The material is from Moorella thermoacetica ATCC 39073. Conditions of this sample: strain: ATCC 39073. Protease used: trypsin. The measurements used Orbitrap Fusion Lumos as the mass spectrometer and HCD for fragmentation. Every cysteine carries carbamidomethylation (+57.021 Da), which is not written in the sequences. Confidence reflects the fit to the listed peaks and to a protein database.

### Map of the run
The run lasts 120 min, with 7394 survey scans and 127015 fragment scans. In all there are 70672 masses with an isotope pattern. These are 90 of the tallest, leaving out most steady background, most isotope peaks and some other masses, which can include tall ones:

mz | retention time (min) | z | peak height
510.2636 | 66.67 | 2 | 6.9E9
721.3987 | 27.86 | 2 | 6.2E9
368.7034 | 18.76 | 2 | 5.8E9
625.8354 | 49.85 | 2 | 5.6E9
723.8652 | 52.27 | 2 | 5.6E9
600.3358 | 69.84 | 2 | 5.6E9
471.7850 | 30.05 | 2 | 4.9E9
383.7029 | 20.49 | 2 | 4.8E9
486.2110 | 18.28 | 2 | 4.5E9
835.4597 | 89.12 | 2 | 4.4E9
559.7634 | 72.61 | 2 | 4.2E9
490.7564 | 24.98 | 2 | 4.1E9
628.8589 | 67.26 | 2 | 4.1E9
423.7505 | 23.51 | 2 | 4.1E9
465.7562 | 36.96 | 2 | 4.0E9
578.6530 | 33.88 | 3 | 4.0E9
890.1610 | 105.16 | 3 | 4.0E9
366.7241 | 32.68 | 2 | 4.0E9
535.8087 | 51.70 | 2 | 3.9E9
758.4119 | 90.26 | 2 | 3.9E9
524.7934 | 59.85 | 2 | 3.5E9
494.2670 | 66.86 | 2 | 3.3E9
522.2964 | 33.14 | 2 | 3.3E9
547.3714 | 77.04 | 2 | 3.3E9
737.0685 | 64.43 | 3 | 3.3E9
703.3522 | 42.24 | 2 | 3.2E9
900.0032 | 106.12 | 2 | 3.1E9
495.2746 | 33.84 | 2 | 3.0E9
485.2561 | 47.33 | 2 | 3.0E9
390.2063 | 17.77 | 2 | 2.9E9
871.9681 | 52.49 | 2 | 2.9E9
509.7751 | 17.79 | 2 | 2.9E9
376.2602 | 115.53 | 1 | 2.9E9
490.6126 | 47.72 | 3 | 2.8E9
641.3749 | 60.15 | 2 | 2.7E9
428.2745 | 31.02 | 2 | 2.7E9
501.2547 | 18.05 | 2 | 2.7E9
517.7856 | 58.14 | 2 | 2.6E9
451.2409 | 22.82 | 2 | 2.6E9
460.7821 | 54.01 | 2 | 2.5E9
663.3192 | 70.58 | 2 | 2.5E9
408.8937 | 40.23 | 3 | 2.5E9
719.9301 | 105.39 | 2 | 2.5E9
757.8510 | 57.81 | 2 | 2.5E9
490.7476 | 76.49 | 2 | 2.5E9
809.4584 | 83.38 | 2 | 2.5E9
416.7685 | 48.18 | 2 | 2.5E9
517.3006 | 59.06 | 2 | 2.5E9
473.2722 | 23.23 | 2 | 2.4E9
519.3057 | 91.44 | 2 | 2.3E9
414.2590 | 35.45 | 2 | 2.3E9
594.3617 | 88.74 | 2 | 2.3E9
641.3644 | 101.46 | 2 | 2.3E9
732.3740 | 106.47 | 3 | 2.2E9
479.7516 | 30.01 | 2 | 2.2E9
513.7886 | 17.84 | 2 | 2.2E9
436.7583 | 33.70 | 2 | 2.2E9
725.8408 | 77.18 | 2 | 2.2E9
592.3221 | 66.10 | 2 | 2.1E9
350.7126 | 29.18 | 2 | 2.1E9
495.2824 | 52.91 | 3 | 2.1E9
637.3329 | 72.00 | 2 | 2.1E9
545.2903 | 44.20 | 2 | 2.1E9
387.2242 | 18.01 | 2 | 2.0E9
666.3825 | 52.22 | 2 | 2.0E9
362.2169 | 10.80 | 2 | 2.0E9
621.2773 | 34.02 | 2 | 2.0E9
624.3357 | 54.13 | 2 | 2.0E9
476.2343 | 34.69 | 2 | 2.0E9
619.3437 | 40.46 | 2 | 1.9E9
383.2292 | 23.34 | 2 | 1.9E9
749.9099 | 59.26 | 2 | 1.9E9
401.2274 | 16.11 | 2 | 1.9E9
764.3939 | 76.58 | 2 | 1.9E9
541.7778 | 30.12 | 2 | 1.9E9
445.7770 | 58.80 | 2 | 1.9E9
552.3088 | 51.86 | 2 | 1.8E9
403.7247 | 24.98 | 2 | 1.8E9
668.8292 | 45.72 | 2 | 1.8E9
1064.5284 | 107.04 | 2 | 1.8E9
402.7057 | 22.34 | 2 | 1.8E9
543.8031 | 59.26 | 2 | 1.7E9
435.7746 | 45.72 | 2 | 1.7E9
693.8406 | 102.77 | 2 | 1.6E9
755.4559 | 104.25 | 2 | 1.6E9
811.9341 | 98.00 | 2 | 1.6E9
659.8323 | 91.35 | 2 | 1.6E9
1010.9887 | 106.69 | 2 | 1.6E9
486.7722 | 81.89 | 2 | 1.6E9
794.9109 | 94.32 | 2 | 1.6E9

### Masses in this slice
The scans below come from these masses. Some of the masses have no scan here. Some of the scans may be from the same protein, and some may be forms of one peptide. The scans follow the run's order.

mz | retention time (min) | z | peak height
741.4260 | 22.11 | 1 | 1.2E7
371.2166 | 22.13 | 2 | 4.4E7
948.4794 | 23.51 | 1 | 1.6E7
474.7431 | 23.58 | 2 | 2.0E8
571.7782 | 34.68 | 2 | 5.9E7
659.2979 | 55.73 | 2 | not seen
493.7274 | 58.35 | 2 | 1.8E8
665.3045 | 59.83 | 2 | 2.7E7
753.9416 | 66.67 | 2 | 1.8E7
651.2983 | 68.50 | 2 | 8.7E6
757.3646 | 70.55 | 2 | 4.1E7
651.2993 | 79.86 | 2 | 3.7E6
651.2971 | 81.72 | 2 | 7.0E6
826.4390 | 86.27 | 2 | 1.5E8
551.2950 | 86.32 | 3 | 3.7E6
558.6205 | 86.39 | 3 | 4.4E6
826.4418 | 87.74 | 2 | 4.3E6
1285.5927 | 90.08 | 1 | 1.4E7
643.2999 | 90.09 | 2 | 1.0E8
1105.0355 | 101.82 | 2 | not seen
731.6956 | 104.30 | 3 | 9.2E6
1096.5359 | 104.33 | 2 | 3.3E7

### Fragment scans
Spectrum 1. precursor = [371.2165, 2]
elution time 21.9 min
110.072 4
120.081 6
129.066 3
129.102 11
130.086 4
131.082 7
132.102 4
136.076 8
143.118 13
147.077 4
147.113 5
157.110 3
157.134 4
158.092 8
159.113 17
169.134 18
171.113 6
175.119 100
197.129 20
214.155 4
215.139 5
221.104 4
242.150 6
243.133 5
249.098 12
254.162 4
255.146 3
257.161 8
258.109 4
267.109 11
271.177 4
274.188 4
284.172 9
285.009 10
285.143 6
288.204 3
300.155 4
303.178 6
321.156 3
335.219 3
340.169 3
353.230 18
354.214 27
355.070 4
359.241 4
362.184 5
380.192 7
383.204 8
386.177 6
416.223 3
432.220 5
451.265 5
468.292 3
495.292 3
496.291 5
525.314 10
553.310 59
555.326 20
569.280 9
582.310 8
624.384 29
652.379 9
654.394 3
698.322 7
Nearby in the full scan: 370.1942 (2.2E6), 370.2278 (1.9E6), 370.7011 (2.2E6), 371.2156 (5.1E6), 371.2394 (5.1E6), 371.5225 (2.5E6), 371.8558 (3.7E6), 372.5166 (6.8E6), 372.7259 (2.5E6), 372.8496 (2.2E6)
Sequence: RPELGVA
Chance of being right: 0.90
Explained peaks: y2-18 at 171.11; b2 at 254.16; b3 at 383.20; a4 at 468.29; b4 at 496.29; a5 at 525.31; b5 at 553.31; a6 at 624.38; b6 at 652.38

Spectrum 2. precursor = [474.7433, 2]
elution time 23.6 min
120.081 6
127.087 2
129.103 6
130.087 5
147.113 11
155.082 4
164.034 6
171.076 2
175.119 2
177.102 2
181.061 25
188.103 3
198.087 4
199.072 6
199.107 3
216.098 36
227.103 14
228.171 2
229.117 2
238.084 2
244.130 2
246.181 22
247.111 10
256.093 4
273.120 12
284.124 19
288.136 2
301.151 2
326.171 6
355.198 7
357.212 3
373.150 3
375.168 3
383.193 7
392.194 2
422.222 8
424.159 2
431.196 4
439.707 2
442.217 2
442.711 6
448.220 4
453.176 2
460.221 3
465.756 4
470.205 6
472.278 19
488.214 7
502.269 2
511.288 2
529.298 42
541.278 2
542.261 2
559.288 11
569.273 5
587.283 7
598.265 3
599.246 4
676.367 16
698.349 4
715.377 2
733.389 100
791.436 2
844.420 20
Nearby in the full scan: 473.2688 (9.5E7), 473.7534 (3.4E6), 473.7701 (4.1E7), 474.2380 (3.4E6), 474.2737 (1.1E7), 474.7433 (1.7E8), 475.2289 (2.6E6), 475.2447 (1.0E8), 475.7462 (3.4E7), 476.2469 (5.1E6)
Sequence: SQGFGPEVK
Chance of being right: 0.99
Explained peaks: imm(F) at 120.08; internal GP-28 at 127.09; y1-18 at 129.10; y1-17 at 130.09; y1 at 147.11; internal GP at 155.08; a2 at 188.10; b2-18 at 198.09; b2-17 at 199.07; internal PE-28 at 199.11; b2 at 216.10; internal PE at 227.10; y2-18 at 228.17; internal EV at 229.12; y2 at 246.18; b3-17 at 256.09; b3 at 273.12; internal GPE at 284.12; internal PEV at 326.17; y3-18 at 357.21; internal GPEV at 383.19; y8-18^2+ at 422.22; internal FGPE at 431.20; y4 at 472.28; y5-18 at 511.29; y5 at 529.30; y6 at 676.37; y7-18 at 715.38; y7 at 733.39; y8-17 at 844.42

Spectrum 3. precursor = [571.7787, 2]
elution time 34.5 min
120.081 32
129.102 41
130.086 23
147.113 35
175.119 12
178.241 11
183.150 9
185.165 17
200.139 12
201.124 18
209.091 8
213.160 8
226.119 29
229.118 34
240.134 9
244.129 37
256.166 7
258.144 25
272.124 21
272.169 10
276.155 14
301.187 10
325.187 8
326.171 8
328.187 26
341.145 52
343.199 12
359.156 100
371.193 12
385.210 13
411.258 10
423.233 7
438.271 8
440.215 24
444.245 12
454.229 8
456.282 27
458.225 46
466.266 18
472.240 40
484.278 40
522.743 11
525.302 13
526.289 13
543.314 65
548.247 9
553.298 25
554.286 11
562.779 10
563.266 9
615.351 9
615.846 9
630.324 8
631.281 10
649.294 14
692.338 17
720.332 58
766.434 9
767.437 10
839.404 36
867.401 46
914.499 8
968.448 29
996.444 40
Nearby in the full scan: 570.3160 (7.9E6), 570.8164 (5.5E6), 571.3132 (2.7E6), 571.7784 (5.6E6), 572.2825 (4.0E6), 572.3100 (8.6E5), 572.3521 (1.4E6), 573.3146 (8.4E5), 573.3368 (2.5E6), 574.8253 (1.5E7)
Sequence: RDFETAFEK
Chance of being right: 0.99
Explained peaks: imm(F) at 120.08; y1-18 at 129.10; y1-17 at 130.09; y1 at 147.11; y2-18 at 258.14; y2 at 276.16; b4 at 548.25; parent-17^2+ at 563.27; b5-18 at 631.28; b5 at 649.29; a6 at 692.34; b6 at 720.33; a7 at 839.40; b7 at 867.40; a8 at 968.45; b8 at 996.44

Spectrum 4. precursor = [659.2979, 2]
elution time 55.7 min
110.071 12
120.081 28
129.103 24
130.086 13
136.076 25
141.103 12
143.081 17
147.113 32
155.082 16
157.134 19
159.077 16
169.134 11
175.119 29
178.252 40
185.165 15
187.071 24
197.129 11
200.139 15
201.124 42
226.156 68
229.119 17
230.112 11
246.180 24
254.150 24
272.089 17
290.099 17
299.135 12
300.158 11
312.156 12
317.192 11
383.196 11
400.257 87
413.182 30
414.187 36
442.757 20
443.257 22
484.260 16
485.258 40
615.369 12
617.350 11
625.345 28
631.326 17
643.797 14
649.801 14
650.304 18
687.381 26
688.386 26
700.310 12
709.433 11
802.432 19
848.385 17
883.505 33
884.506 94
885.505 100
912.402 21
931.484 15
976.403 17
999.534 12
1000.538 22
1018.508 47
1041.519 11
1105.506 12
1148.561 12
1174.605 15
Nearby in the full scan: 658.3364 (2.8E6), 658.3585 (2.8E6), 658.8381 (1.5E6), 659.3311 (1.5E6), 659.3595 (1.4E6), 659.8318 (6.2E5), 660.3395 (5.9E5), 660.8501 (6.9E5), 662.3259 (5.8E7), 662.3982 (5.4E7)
Sequence: DIIEM(ox)YM(ox)NTR
Chance of being right: 0.90
Explained peaks: imm(Y) at 136.08; y1 at 175.12; a2 at 201.12; b2 at 229.12; y5 at 700.31; y7 at 976.40

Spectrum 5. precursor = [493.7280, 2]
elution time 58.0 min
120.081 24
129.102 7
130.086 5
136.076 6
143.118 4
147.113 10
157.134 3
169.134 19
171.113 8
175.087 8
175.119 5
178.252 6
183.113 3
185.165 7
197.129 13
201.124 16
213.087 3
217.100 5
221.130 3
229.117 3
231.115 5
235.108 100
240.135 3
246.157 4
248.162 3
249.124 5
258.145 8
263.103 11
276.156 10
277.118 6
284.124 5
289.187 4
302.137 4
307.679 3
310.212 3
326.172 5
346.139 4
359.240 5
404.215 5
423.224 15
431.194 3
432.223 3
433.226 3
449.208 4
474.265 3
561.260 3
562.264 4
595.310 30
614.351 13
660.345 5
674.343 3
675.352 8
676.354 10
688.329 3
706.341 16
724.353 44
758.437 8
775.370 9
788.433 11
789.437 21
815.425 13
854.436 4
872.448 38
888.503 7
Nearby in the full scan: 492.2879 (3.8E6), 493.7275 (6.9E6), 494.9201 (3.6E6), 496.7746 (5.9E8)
Sequence: DFETAFEK
Chance of being right: 0.98
Explained peaks: imm(F) at 120.08; y1-18 at 129.10; y1-17 at 130.09; y1 at 147.11; a2 at 235.11; internal FE-28 at 249.12; y2-18 at 258.15; b2 at 263.10; y2 at 276.16; internal FE at 277.12; internal ETA-18 at 284.12; internal ETA at 302.14; y3 at 423.22; y5 at 595.31; y6-18 at 706.34; y6 at 724.35
Looks chimeric with: LVDWDAIR [z=2] - y1 at 175.12; y3 at 359.24; y4 at 474.27; y5 at 660.35; y6 at 775.37

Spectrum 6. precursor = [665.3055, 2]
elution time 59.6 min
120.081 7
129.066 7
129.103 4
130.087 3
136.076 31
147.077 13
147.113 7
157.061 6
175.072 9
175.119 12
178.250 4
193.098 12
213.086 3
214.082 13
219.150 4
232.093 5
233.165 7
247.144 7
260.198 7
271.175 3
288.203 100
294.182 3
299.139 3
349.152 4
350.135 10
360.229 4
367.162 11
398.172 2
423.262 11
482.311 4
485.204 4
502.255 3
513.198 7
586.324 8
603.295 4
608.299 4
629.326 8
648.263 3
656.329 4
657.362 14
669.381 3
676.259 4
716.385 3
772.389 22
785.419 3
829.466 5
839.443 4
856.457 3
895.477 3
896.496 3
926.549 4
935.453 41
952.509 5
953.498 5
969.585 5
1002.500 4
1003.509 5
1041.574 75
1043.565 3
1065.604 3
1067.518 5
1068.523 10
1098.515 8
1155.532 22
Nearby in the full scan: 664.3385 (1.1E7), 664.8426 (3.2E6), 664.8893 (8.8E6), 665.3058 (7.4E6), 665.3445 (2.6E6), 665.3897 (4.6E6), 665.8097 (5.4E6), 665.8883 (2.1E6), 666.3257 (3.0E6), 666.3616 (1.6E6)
Sequence: SSGYYDAYYLK
Chance of being right: 0.99
Explained peaks: y1-18 at 129.10; y1-17 at 130.09; imm(Y) at 136.08; a2 at 147.08; y1 at 147.11; b2-18 at 157.06; b2 at 175.07; b3-18 at 214.08; b3 at 232.09; y2 at 260.20; internal YDA at 350.14; internal AYY at 398.17; y3 at 423.26; internal YYDA at 513.20; y4 at 586.32; y5 at 657.36; y6 at 772.39; y7 at 935.45; y8 at 1098.52; y9 at 1155.53

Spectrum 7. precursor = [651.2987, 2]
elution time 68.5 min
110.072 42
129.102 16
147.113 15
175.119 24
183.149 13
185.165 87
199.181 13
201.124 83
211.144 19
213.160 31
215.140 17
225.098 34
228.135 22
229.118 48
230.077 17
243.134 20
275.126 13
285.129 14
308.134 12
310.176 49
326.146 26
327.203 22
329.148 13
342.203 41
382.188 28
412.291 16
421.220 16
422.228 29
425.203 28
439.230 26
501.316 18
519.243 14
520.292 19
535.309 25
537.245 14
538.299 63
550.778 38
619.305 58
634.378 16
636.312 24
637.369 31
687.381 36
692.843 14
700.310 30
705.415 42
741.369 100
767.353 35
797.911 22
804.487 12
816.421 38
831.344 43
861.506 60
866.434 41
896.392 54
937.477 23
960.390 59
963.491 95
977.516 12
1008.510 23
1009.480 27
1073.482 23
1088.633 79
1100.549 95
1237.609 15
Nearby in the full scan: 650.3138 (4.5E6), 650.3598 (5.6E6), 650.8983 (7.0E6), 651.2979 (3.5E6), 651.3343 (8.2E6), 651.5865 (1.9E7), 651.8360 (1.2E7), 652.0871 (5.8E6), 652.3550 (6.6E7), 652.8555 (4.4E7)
Against scan 4, this peptide measures about 16.00 Da lighter. Recurring here: scan 4's b2, y1 and y5. Shifted by that mass: that scan's y7 to 960.39.
Sequence: DIIEMYM(ox)NTR
Chance of being right: 0.99
Explained peaks: y1 at 175.12; a2 at 201.12; b2 at 229.12; b3 at 342.20; y4 at 537.25; y5-64 at 636.31; y5 at 700.31; y6-64 at 767.35; y6 at 831.34; y7-64 at 896.39; y7 at 960.39; y8-64 at 1009.48; y8 at 1073.48
Looks chimeric with: VLGGLGVAVISTSK [z=2] - y1 at 147.11; b2 at 213.16; b4 at 327.20; y4 at 422.23; y5 at 535.31; y6 at 634.38; y7 at 705.42; y8 at 804.49; y9 at 861.51; y12 at 1088.63

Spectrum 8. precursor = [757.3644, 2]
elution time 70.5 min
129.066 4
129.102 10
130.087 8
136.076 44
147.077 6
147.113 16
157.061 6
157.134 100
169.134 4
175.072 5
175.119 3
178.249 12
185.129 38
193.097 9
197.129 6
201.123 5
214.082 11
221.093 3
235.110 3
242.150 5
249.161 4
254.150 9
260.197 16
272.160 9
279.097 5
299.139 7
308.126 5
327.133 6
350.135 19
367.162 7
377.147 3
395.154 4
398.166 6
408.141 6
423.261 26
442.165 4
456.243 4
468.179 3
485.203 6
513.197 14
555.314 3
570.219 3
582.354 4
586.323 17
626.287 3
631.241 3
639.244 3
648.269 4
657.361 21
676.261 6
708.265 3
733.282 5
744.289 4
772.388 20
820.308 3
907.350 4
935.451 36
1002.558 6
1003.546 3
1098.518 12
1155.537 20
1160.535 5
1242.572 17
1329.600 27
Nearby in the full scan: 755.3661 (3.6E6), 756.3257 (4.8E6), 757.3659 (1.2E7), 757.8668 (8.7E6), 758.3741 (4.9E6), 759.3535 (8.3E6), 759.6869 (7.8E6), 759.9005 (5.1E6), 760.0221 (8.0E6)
Relative to scan 6, this peptide measures about 184.12 Da heavier. Recurring here: that scan's y2, y3, y4, y5, y6, y7, y8 and y9.
Sequence: ALSSGYYDAYYLK
Chance of being right: 0.99
Explained peaks: y1-18 at 129.10; y1-17 at 130.09; imm(Y) at 136.08; internal SS-28 at 147.08; y1 at 147.11; internal SS-18 at 157.06; a2 at 157.13; internal SS at 175.07; b2 at 185.13; internal GY-28 at 193.10; internal LS at 201.12; internal GY at 221.09; internal AY at 235.11; b3-18 at 254.15; y2 at 260.20; b3 at 272.16; internal YD at 279.10; internal YY-28 at 299.14; internal SGY at 308.13; internal YY at 327.13; internal YDA at 350.14; internal SSGY at 395.15; y3 at 423.26; internal YYD at 442.17; internal YYDA at 513.20; y4 at 586.32; y5 at 657.36; y6 at 772.39; y7 at 935.45; y8 at 1098.52; y9 at 1155.54; y10 at 1242.57; y11 at 1329.60

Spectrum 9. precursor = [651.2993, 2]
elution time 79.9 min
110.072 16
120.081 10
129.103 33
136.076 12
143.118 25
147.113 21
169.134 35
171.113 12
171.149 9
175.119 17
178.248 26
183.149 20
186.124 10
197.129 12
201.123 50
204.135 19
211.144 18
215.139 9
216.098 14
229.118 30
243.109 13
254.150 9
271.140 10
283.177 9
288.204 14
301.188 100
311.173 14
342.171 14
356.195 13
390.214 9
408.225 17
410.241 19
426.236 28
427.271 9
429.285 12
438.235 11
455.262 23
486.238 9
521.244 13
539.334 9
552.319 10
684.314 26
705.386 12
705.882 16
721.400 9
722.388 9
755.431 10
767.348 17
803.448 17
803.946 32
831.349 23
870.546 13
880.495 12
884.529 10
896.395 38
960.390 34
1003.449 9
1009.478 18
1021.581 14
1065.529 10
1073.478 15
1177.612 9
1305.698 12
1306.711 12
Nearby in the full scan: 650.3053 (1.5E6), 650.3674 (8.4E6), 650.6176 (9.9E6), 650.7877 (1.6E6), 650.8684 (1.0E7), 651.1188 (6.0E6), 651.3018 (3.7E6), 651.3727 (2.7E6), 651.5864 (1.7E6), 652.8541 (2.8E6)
The same precursor as scan 7, but 11 min later. A modification may sit on another residue here, which would move the fragments between the two sites. Shared peaks include that scan's b2, y1, y6, y7 and y8.
Sequence: DIIEM(ox)YMNTR
Chance of being right: 0.99
Explained peaks: imm(Y) at 136.08; y1 at 175.12; a2 at 201.12; b2 at 229.12; y3 at 390.21; y5 at 684.31; y6-64 at 767.35; y6 at 831.35; y7-64 at 896.40; y7 at 960.39; y8-64 at 1009.48; y8 at 1073.48
Looks chimeric with: VGNALPLSQIPVGTMVHNVELKPGK [z=4] - y1 at 147.11; y2 at 204.14; b3 at 271.14; y3 at 301.19; y4 at 429.29; b5 at 455.26; b6 at 552.32; b9 at 880.50; y9 at 1021.58

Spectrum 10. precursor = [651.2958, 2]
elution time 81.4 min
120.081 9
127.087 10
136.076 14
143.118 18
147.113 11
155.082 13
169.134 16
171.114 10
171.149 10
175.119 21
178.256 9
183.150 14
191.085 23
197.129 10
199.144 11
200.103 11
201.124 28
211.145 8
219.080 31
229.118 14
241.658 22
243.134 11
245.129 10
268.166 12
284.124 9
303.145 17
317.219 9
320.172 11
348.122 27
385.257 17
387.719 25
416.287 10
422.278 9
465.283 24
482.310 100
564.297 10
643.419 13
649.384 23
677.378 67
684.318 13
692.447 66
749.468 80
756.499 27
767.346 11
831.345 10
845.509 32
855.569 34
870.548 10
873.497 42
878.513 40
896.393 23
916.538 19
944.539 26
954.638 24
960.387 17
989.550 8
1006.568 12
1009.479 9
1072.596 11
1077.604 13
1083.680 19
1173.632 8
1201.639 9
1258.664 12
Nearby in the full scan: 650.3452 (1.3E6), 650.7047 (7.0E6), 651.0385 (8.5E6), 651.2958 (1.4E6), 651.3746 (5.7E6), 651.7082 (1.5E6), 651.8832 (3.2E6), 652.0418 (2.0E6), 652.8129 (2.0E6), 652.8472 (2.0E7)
The same precursor as scan 7, but 13 min later. A modification may sit on another residue here, which would move the fragments between the two sites. The peaks in common include scan 7's b2, y1, y6 and y7.
Sequence: DIIEM(ox)YMNTR
Chance of being right: 0.90
Explained peaks: imm(Y) at 136.08; y1 at 175.12; a2 at 201.12; b2 at 229.12; y5 at 684.32; y6-64 at 767.35; y6 at 831.35; y7-64 at 896.39; y7 at 960.39; y8-64 at 1009.48
Looks chimeric with: YRPFLPVAQEGPLPPLR [z=3] - b2 at 320.17; y3 at 385.26; y4 at 482.31; b4 at 564.30; b5 at 677.38; y6 at 692.45; y7 at 749.47; b7 at 873.50; y8 at 878.51; b8 at 944.54; y9 at 1006.57; b9 at 1072.60; y10 at 1077.60; b10 at 1201.64; b11 at 1258.66

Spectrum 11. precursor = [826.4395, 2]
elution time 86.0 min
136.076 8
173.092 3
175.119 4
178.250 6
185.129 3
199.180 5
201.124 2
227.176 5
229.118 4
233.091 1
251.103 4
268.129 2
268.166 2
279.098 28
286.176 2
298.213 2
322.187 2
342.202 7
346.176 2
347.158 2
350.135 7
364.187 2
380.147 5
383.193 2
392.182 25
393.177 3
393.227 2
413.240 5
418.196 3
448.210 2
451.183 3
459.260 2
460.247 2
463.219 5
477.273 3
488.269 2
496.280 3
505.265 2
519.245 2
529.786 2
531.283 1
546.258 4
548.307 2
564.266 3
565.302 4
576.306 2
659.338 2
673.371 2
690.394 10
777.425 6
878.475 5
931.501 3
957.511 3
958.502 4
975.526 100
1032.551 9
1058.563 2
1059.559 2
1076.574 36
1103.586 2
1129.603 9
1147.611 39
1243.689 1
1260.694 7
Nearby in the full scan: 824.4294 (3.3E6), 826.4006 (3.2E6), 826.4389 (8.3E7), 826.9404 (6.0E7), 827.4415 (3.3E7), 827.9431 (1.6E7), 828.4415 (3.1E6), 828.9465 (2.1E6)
Sequence: YDLLATPTSPTVAFR
Chance of being right: 0.99
Explained peaks: imm(Y) at 136.08; internal AT at 173.09; y1 at 175.12; internal LA at 185.13; internal LL-28 at 199.18; internal TV at 201.12; internal LL at 227.18; internal DL at 229.12; a2 at 251.10; internal LAT-18 at 268.17; b2 at 279.10; internal LAT at 286.18; internal LLA at 298.21; y2 at 322.19; internal DLL at 342.20; a3 at 364.19; internal PTSP at 383.19; b3 at 392.18; y3 at 393.23; internal DLLA at 413.24; a4 at 477.27; y9^2+ at 488.27; b4 at 505.27; y10-18^2+ at 529.79; a5 at 548.31; y11-18^2+ at 565.30; b5 at 576.31; b6-18 at 659.34; y6-17 at 673.37; y6 at 690.39; y7 at 777.43; y8 at 878.48; y9-18 at 957.51; y9-17 at 958.50; y9 at 975.53; y10-18 at 1058.56; y10-18 iso1 at 1059.56; y10 at 1076.57; y11-18 at 1129.60; y11 at 1147.61; y12 at 1260.69

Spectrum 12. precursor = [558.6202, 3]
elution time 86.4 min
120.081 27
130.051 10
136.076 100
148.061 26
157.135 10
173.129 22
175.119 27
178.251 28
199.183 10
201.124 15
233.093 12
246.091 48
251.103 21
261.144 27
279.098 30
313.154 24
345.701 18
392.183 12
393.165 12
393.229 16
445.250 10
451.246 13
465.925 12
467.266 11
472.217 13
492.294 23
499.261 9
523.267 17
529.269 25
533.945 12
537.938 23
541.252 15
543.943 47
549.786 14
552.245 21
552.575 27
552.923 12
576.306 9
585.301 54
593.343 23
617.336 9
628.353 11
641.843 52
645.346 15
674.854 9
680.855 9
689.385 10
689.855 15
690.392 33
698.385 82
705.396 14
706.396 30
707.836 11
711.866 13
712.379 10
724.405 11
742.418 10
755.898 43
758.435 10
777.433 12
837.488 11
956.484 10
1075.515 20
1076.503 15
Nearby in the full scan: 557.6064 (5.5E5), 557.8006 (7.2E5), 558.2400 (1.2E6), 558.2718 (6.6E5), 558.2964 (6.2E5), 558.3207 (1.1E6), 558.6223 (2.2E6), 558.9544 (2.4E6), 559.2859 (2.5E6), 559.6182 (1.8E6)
Sequence: not identified

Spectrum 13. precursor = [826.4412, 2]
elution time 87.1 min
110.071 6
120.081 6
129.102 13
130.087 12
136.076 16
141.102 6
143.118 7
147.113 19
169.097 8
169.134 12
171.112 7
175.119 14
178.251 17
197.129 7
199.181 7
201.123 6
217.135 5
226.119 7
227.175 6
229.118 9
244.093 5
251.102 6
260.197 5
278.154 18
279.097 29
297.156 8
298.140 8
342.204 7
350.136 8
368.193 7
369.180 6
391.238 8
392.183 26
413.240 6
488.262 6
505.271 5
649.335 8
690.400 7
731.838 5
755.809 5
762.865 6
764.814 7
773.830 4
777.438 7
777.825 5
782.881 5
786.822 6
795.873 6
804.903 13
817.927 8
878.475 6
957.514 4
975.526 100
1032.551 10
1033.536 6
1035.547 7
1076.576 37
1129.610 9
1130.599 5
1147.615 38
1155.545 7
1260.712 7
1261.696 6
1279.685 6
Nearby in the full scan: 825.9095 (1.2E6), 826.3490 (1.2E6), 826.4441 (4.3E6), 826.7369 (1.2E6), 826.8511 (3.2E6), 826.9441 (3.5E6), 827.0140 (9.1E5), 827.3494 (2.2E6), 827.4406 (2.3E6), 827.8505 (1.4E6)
Same precursor as scan 11. The peaks in common include that scan's y6, y7, y8, y9, y9^2+, y10, y11 and y12.
Sequence: YDLLATPTSPTVAFR
Chance of being right: 0.99
Explained peaks: imm(F) at 120.08; imm(Y) at 136.08; internal VA-28 at 143.12; internal VA at 171.11; y1 at 175.12; internal LL-28 at 199.18; internal TV at 201.12; internal LL at 227.18; internal DL at 229.12; a2 at 251.10; b2 at 279.10; internal DLL at 342.20; b3 at 392.18; internal DLLA at 413.24; y9^2+ at 488.26; b4 at 505.27; y6 at 690.40; y7 at 777.44; parent-17^2+ at 817.93; y8 at 878.48; y9-18 at 957.51; y9 at 975.53; y10 at 1076.58; y11-18 at 1129.61; y11-17 at 1130.60; y11 at 1147.62; y12 at 1260.71

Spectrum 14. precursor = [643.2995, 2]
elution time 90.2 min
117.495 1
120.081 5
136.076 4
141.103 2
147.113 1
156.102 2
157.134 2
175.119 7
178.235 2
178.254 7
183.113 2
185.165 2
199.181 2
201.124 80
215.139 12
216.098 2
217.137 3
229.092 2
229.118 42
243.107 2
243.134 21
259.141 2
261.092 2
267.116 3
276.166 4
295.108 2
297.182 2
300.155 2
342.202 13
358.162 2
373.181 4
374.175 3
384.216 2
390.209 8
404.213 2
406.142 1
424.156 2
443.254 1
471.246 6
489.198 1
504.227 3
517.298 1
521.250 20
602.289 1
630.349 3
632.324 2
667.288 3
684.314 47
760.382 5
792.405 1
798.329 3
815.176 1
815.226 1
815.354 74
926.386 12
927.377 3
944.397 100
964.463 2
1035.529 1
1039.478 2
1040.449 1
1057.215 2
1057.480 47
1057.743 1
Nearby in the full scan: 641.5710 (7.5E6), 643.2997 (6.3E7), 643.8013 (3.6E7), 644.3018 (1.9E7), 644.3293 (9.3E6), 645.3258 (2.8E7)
Relative to scan 10, the neutral mass is about 15.99 Da lighter. The peaks in common include scan 10's b2, y1 and y5. Moved by the same mass: scan 10's y6 to 815.35, y7 to 944.40.
Sequence: DIIEMYMNTR
Chance of being right: 0.99
Explained peaks: imm(Y) at 136.08; y1 at 175.12; a2 at 201.12; internal IE-28 at 215.14; internal NT at 216.10; b2 at 229.12; internal IE at 243.13; y2-17 at 259.14; internal EM at 261.09; y2 at 276.17; b3 at 342.20; y3-17 at 373.18; internal IEM at 374.18; y3 at 390.21; internal EMY-18 at 406.14; internal EMY at 424.16; b4 at 471.25; y4-17 at 504.23; y4 at 521.25; b5 at 602.29; y5-17 at 667.29; y5 at 684.31; y6-17 at 798.33; y6 at 815.35; y7-18 at 926.39; y7-17 at 927.38; y7 at 944.40; y8-18 at 1039.48; y8-17 at 1040.45; y8 at 1057.48

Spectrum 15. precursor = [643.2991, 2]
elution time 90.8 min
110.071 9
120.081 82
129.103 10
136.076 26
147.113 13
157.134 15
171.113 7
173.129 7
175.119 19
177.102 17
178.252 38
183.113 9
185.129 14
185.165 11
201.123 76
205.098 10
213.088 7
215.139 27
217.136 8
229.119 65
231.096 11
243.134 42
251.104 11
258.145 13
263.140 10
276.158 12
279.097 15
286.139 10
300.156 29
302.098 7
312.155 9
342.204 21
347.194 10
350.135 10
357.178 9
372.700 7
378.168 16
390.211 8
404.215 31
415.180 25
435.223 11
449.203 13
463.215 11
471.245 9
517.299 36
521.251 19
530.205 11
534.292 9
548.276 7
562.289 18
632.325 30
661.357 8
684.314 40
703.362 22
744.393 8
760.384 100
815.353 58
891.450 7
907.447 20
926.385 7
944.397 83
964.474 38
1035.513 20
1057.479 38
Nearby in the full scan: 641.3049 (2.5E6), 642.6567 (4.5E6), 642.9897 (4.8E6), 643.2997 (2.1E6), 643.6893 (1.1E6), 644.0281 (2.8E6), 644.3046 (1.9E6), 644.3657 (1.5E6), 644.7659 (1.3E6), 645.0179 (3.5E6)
Same precursor as scan 14. Shared peaks include scan 14's b4, y1, y3, y4, y5, y6, y7 and y8.
Sequence: DIIEMYMNTR
Chance of being right: 0.99
Explained peaks: imm(Y) at 136.08; y1 at 175.12; a2 at 201.12; b2 at 229.12; b3 at 342.20; y3 at 390.21; b4 at 471.25; y4 at 521.25; y5 at 684.31; y6 at 815.35; y7-18 at 926.39; y7 at 944.40; y8 at 1057.48

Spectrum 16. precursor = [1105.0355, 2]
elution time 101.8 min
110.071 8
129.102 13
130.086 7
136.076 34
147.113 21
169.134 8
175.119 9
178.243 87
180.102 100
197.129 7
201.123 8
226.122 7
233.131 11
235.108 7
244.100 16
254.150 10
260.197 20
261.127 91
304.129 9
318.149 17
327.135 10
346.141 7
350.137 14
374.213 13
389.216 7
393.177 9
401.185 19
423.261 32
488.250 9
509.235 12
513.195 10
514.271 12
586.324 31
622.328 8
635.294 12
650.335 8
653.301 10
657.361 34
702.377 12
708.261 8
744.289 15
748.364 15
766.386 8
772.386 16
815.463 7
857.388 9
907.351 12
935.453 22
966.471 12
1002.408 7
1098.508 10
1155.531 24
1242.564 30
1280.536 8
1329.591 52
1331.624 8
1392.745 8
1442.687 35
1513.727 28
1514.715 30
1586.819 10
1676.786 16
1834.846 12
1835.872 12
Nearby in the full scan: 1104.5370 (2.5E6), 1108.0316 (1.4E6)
Sequence: IM(ox)LGTYALSSGYYDAYYLK selected as M+1
Chance of being right: 0.99
Explained peaks: y1-18 at 129.10; y1-17 at 130.09; imm(Y) at 136.08; y1 at 147.11; b2-64 at 197.13; internal LS at 201.12; a2 at 233.13; internal YA at 235.11; y2 at 260.20; b2 at 261.13; internal M(ox)LG at 318.15; internal YY at 327.14; internal YDA at 350.14; b3 at 374.21; internal GTYA at 393.18; y3 at 423.26; internal YYDA at 513.20; b5-18 at 514.27; y4 at 586.32; y5 at 657.36; b7-18 at 748.36; b7 at 766.39; y6 at 772.39; b8-64 at 815.46; y7 at 935.45; y8 at 1098.51; y9 at 1155.53; y10 at 1242.56; y11 at 1329.59; y12 at 1442.69; y13 at 1513.73; y14 at 1676.79; y16 at 1834.85

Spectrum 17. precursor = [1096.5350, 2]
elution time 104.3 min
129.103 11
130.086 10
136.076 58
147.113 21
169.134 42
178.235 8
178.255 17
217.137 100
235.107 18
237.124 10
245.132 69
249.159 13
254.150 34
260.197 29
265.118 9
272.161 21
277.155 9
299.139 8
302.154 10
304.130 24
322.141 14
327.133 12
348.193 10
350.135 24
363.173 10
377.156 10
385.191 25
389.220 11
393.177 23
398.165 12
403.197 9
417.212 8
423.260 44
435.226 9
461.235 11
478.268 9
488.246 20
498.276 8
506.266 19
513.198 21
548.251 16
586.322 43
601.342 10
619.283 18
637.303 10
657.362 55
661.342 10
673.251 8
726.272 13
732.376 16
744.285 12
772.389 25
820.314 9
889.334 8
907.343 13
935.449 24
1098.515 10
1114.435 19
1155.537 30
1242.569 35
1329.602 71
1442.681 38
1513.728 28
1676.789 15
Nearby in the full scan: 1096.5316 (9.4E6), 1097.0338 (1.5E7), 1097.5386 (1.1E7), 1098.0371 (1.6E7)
Compared with scan 8, the neutral mass is about 678.34 Da heavier. Recurring here: that scan's y4, y5, y6, y7, y8, y9, y10 and y11.
Sequence: IMLGTYALSSGYYDAYYLK
Chance of being right: 0.99
Explained peaks: y1-18 at 129.10; y1-17 at 130.09; imm(Y) at 136.08; y1 at 147.11; a2 at 217.14; internal YA at 235.11; internal TY-28 at 237.12; b2 at 245.13; internal YL-28 at 249.16; internal LGT-18 at 254.15; y2 at 260.20; internal TY at 265.12; internal LGT at 272.16; internal YL at 277.16; internal YY-28 at 299.14; internal MLG at 302.15; internal GTY-18 at 304.13; internal GTY at 322.14; internal YY at 327.13; internal YAL at 348.19; internal YDA at 350.14; internal GTYA at 393.18; y3 at 423.26; internal LGTY at 435.23; b5-18 at 498.28; internal YYDA at 513.20; y4 at 586.32; y5 at 657.36; b6-18 at 661.34; b7-18 at 732.38; y6 at 772.39; y7 at 935.45; y8 at 1098.52; y9 at 1155.54; y10 at 1242.57; y11 at 1329.60; y12 at 1442.68; y13 at 1513.73; y14 at 1676.79

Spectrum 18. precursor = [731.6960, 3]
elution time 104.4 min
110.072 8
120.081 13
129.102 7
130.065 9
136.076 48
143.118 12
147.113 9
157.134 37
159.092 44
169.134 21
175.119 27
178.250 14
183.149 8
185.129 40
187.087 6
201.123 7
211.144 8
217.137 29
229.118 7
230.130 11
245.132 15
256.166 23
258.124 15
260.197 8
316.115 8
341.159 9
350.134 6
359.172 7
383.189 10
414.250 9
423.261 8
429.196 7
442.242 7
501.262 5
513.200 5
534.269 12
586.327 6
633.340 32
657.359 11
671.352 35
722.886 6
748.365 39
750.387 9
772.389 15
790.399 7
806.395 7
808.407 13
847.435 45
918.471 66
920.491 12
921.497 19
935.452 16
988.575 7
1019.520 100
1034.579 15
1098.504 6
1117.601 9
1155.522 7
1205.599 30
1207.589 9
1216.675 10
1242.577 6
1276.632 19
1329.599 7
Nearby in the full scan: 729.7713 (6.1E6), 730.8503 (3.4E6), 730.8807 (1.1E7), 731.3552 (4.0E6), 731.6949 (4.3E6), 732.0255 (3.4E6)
Sequence: IMLGTYALSSGYYDAYYLK selected as M+1
Chance of being right: 0.99
Explained peaks: y1-18 at 129.10; imm(Y) at 136.08; y1 at 147.11; a2 at 217.14; b2 at 245.13; y2 at 260.20; internal YDA at 350.13; y3 at 423.26; internal YYDA at 513.20; y4 at 586.33; y5 at 657.36; y13-18^2+ at 748.37; b7 at 750.39; y6 at 772.39; y7 at 935.45; b10-18 at 1019.52; y8 at 1098.50; y10 at 1242.58; y11 at 1329.60

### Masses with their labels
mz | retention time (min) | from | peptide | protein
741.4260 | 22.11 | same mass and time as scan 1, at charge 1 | RPELGVA | gatA
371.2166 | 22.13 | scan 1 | RPELGVA | gatA
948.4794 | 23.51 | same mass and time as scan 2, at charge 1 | SQGFGPEVK | gatA
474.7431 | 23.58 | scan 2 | SQGFGPEVK | gatA
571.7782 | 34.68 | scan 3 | RDFETAFEK | gatA
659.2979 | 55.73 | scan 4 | DIIEM(ox)YM(ox)NTR | gatA
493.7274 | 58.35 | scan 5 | DFETAFEK | gatA
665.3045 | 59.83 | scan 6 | SSGYYDAYYLK | gatA
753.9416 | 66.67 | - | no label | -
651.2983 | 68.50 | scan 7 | DIIEMYM(ox)NTR | gatA
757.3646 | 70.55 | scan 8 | ALSSGYYDAYYLK | gatA
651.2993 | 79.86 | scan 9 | DIIEM(ox)YMNTR | gatA
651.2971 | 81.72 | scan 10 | DIIEM(ox)YMNTR | gatA
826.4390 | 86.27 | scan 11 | YDLLATPTSPTVAFR | gatA
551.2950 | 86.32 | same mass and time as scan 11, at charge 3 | YDLLATPTSPTVAFR | gatA
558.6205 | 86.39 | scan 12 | no label | -
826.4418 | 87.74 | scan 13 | YDLLATPTSPTVAFR | gatA
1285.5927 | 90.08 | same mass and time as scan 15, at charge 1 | DIIEMYMNTR | gatA
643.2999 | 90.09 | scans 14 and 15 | DIIEMYMNTR | gatA
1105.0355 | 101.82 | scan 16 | IM(ox)LGTYALSSGYYDAYYLK selected as M+1 | gatA
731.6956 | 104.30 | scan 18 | IMLGTYALSSGYYDAYYLK selected as M+1 | gatA
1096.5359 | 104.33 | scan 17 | IMLGTYALSSGYYDAYYLK | gatA

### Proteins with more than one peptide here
- Scans 1, 2, 3, 4, 5, 6, 7, 8, 9, 10, 11, 13, 14, 15, 16, 17 and 18: 9 peptides of Glutamyl-tRNA(Gln) amidotransferase subunit A (gatA, Q2RGY4). These scans cover residues 337-355, 358-376, 386-409 and 481-487 of its 487 residues.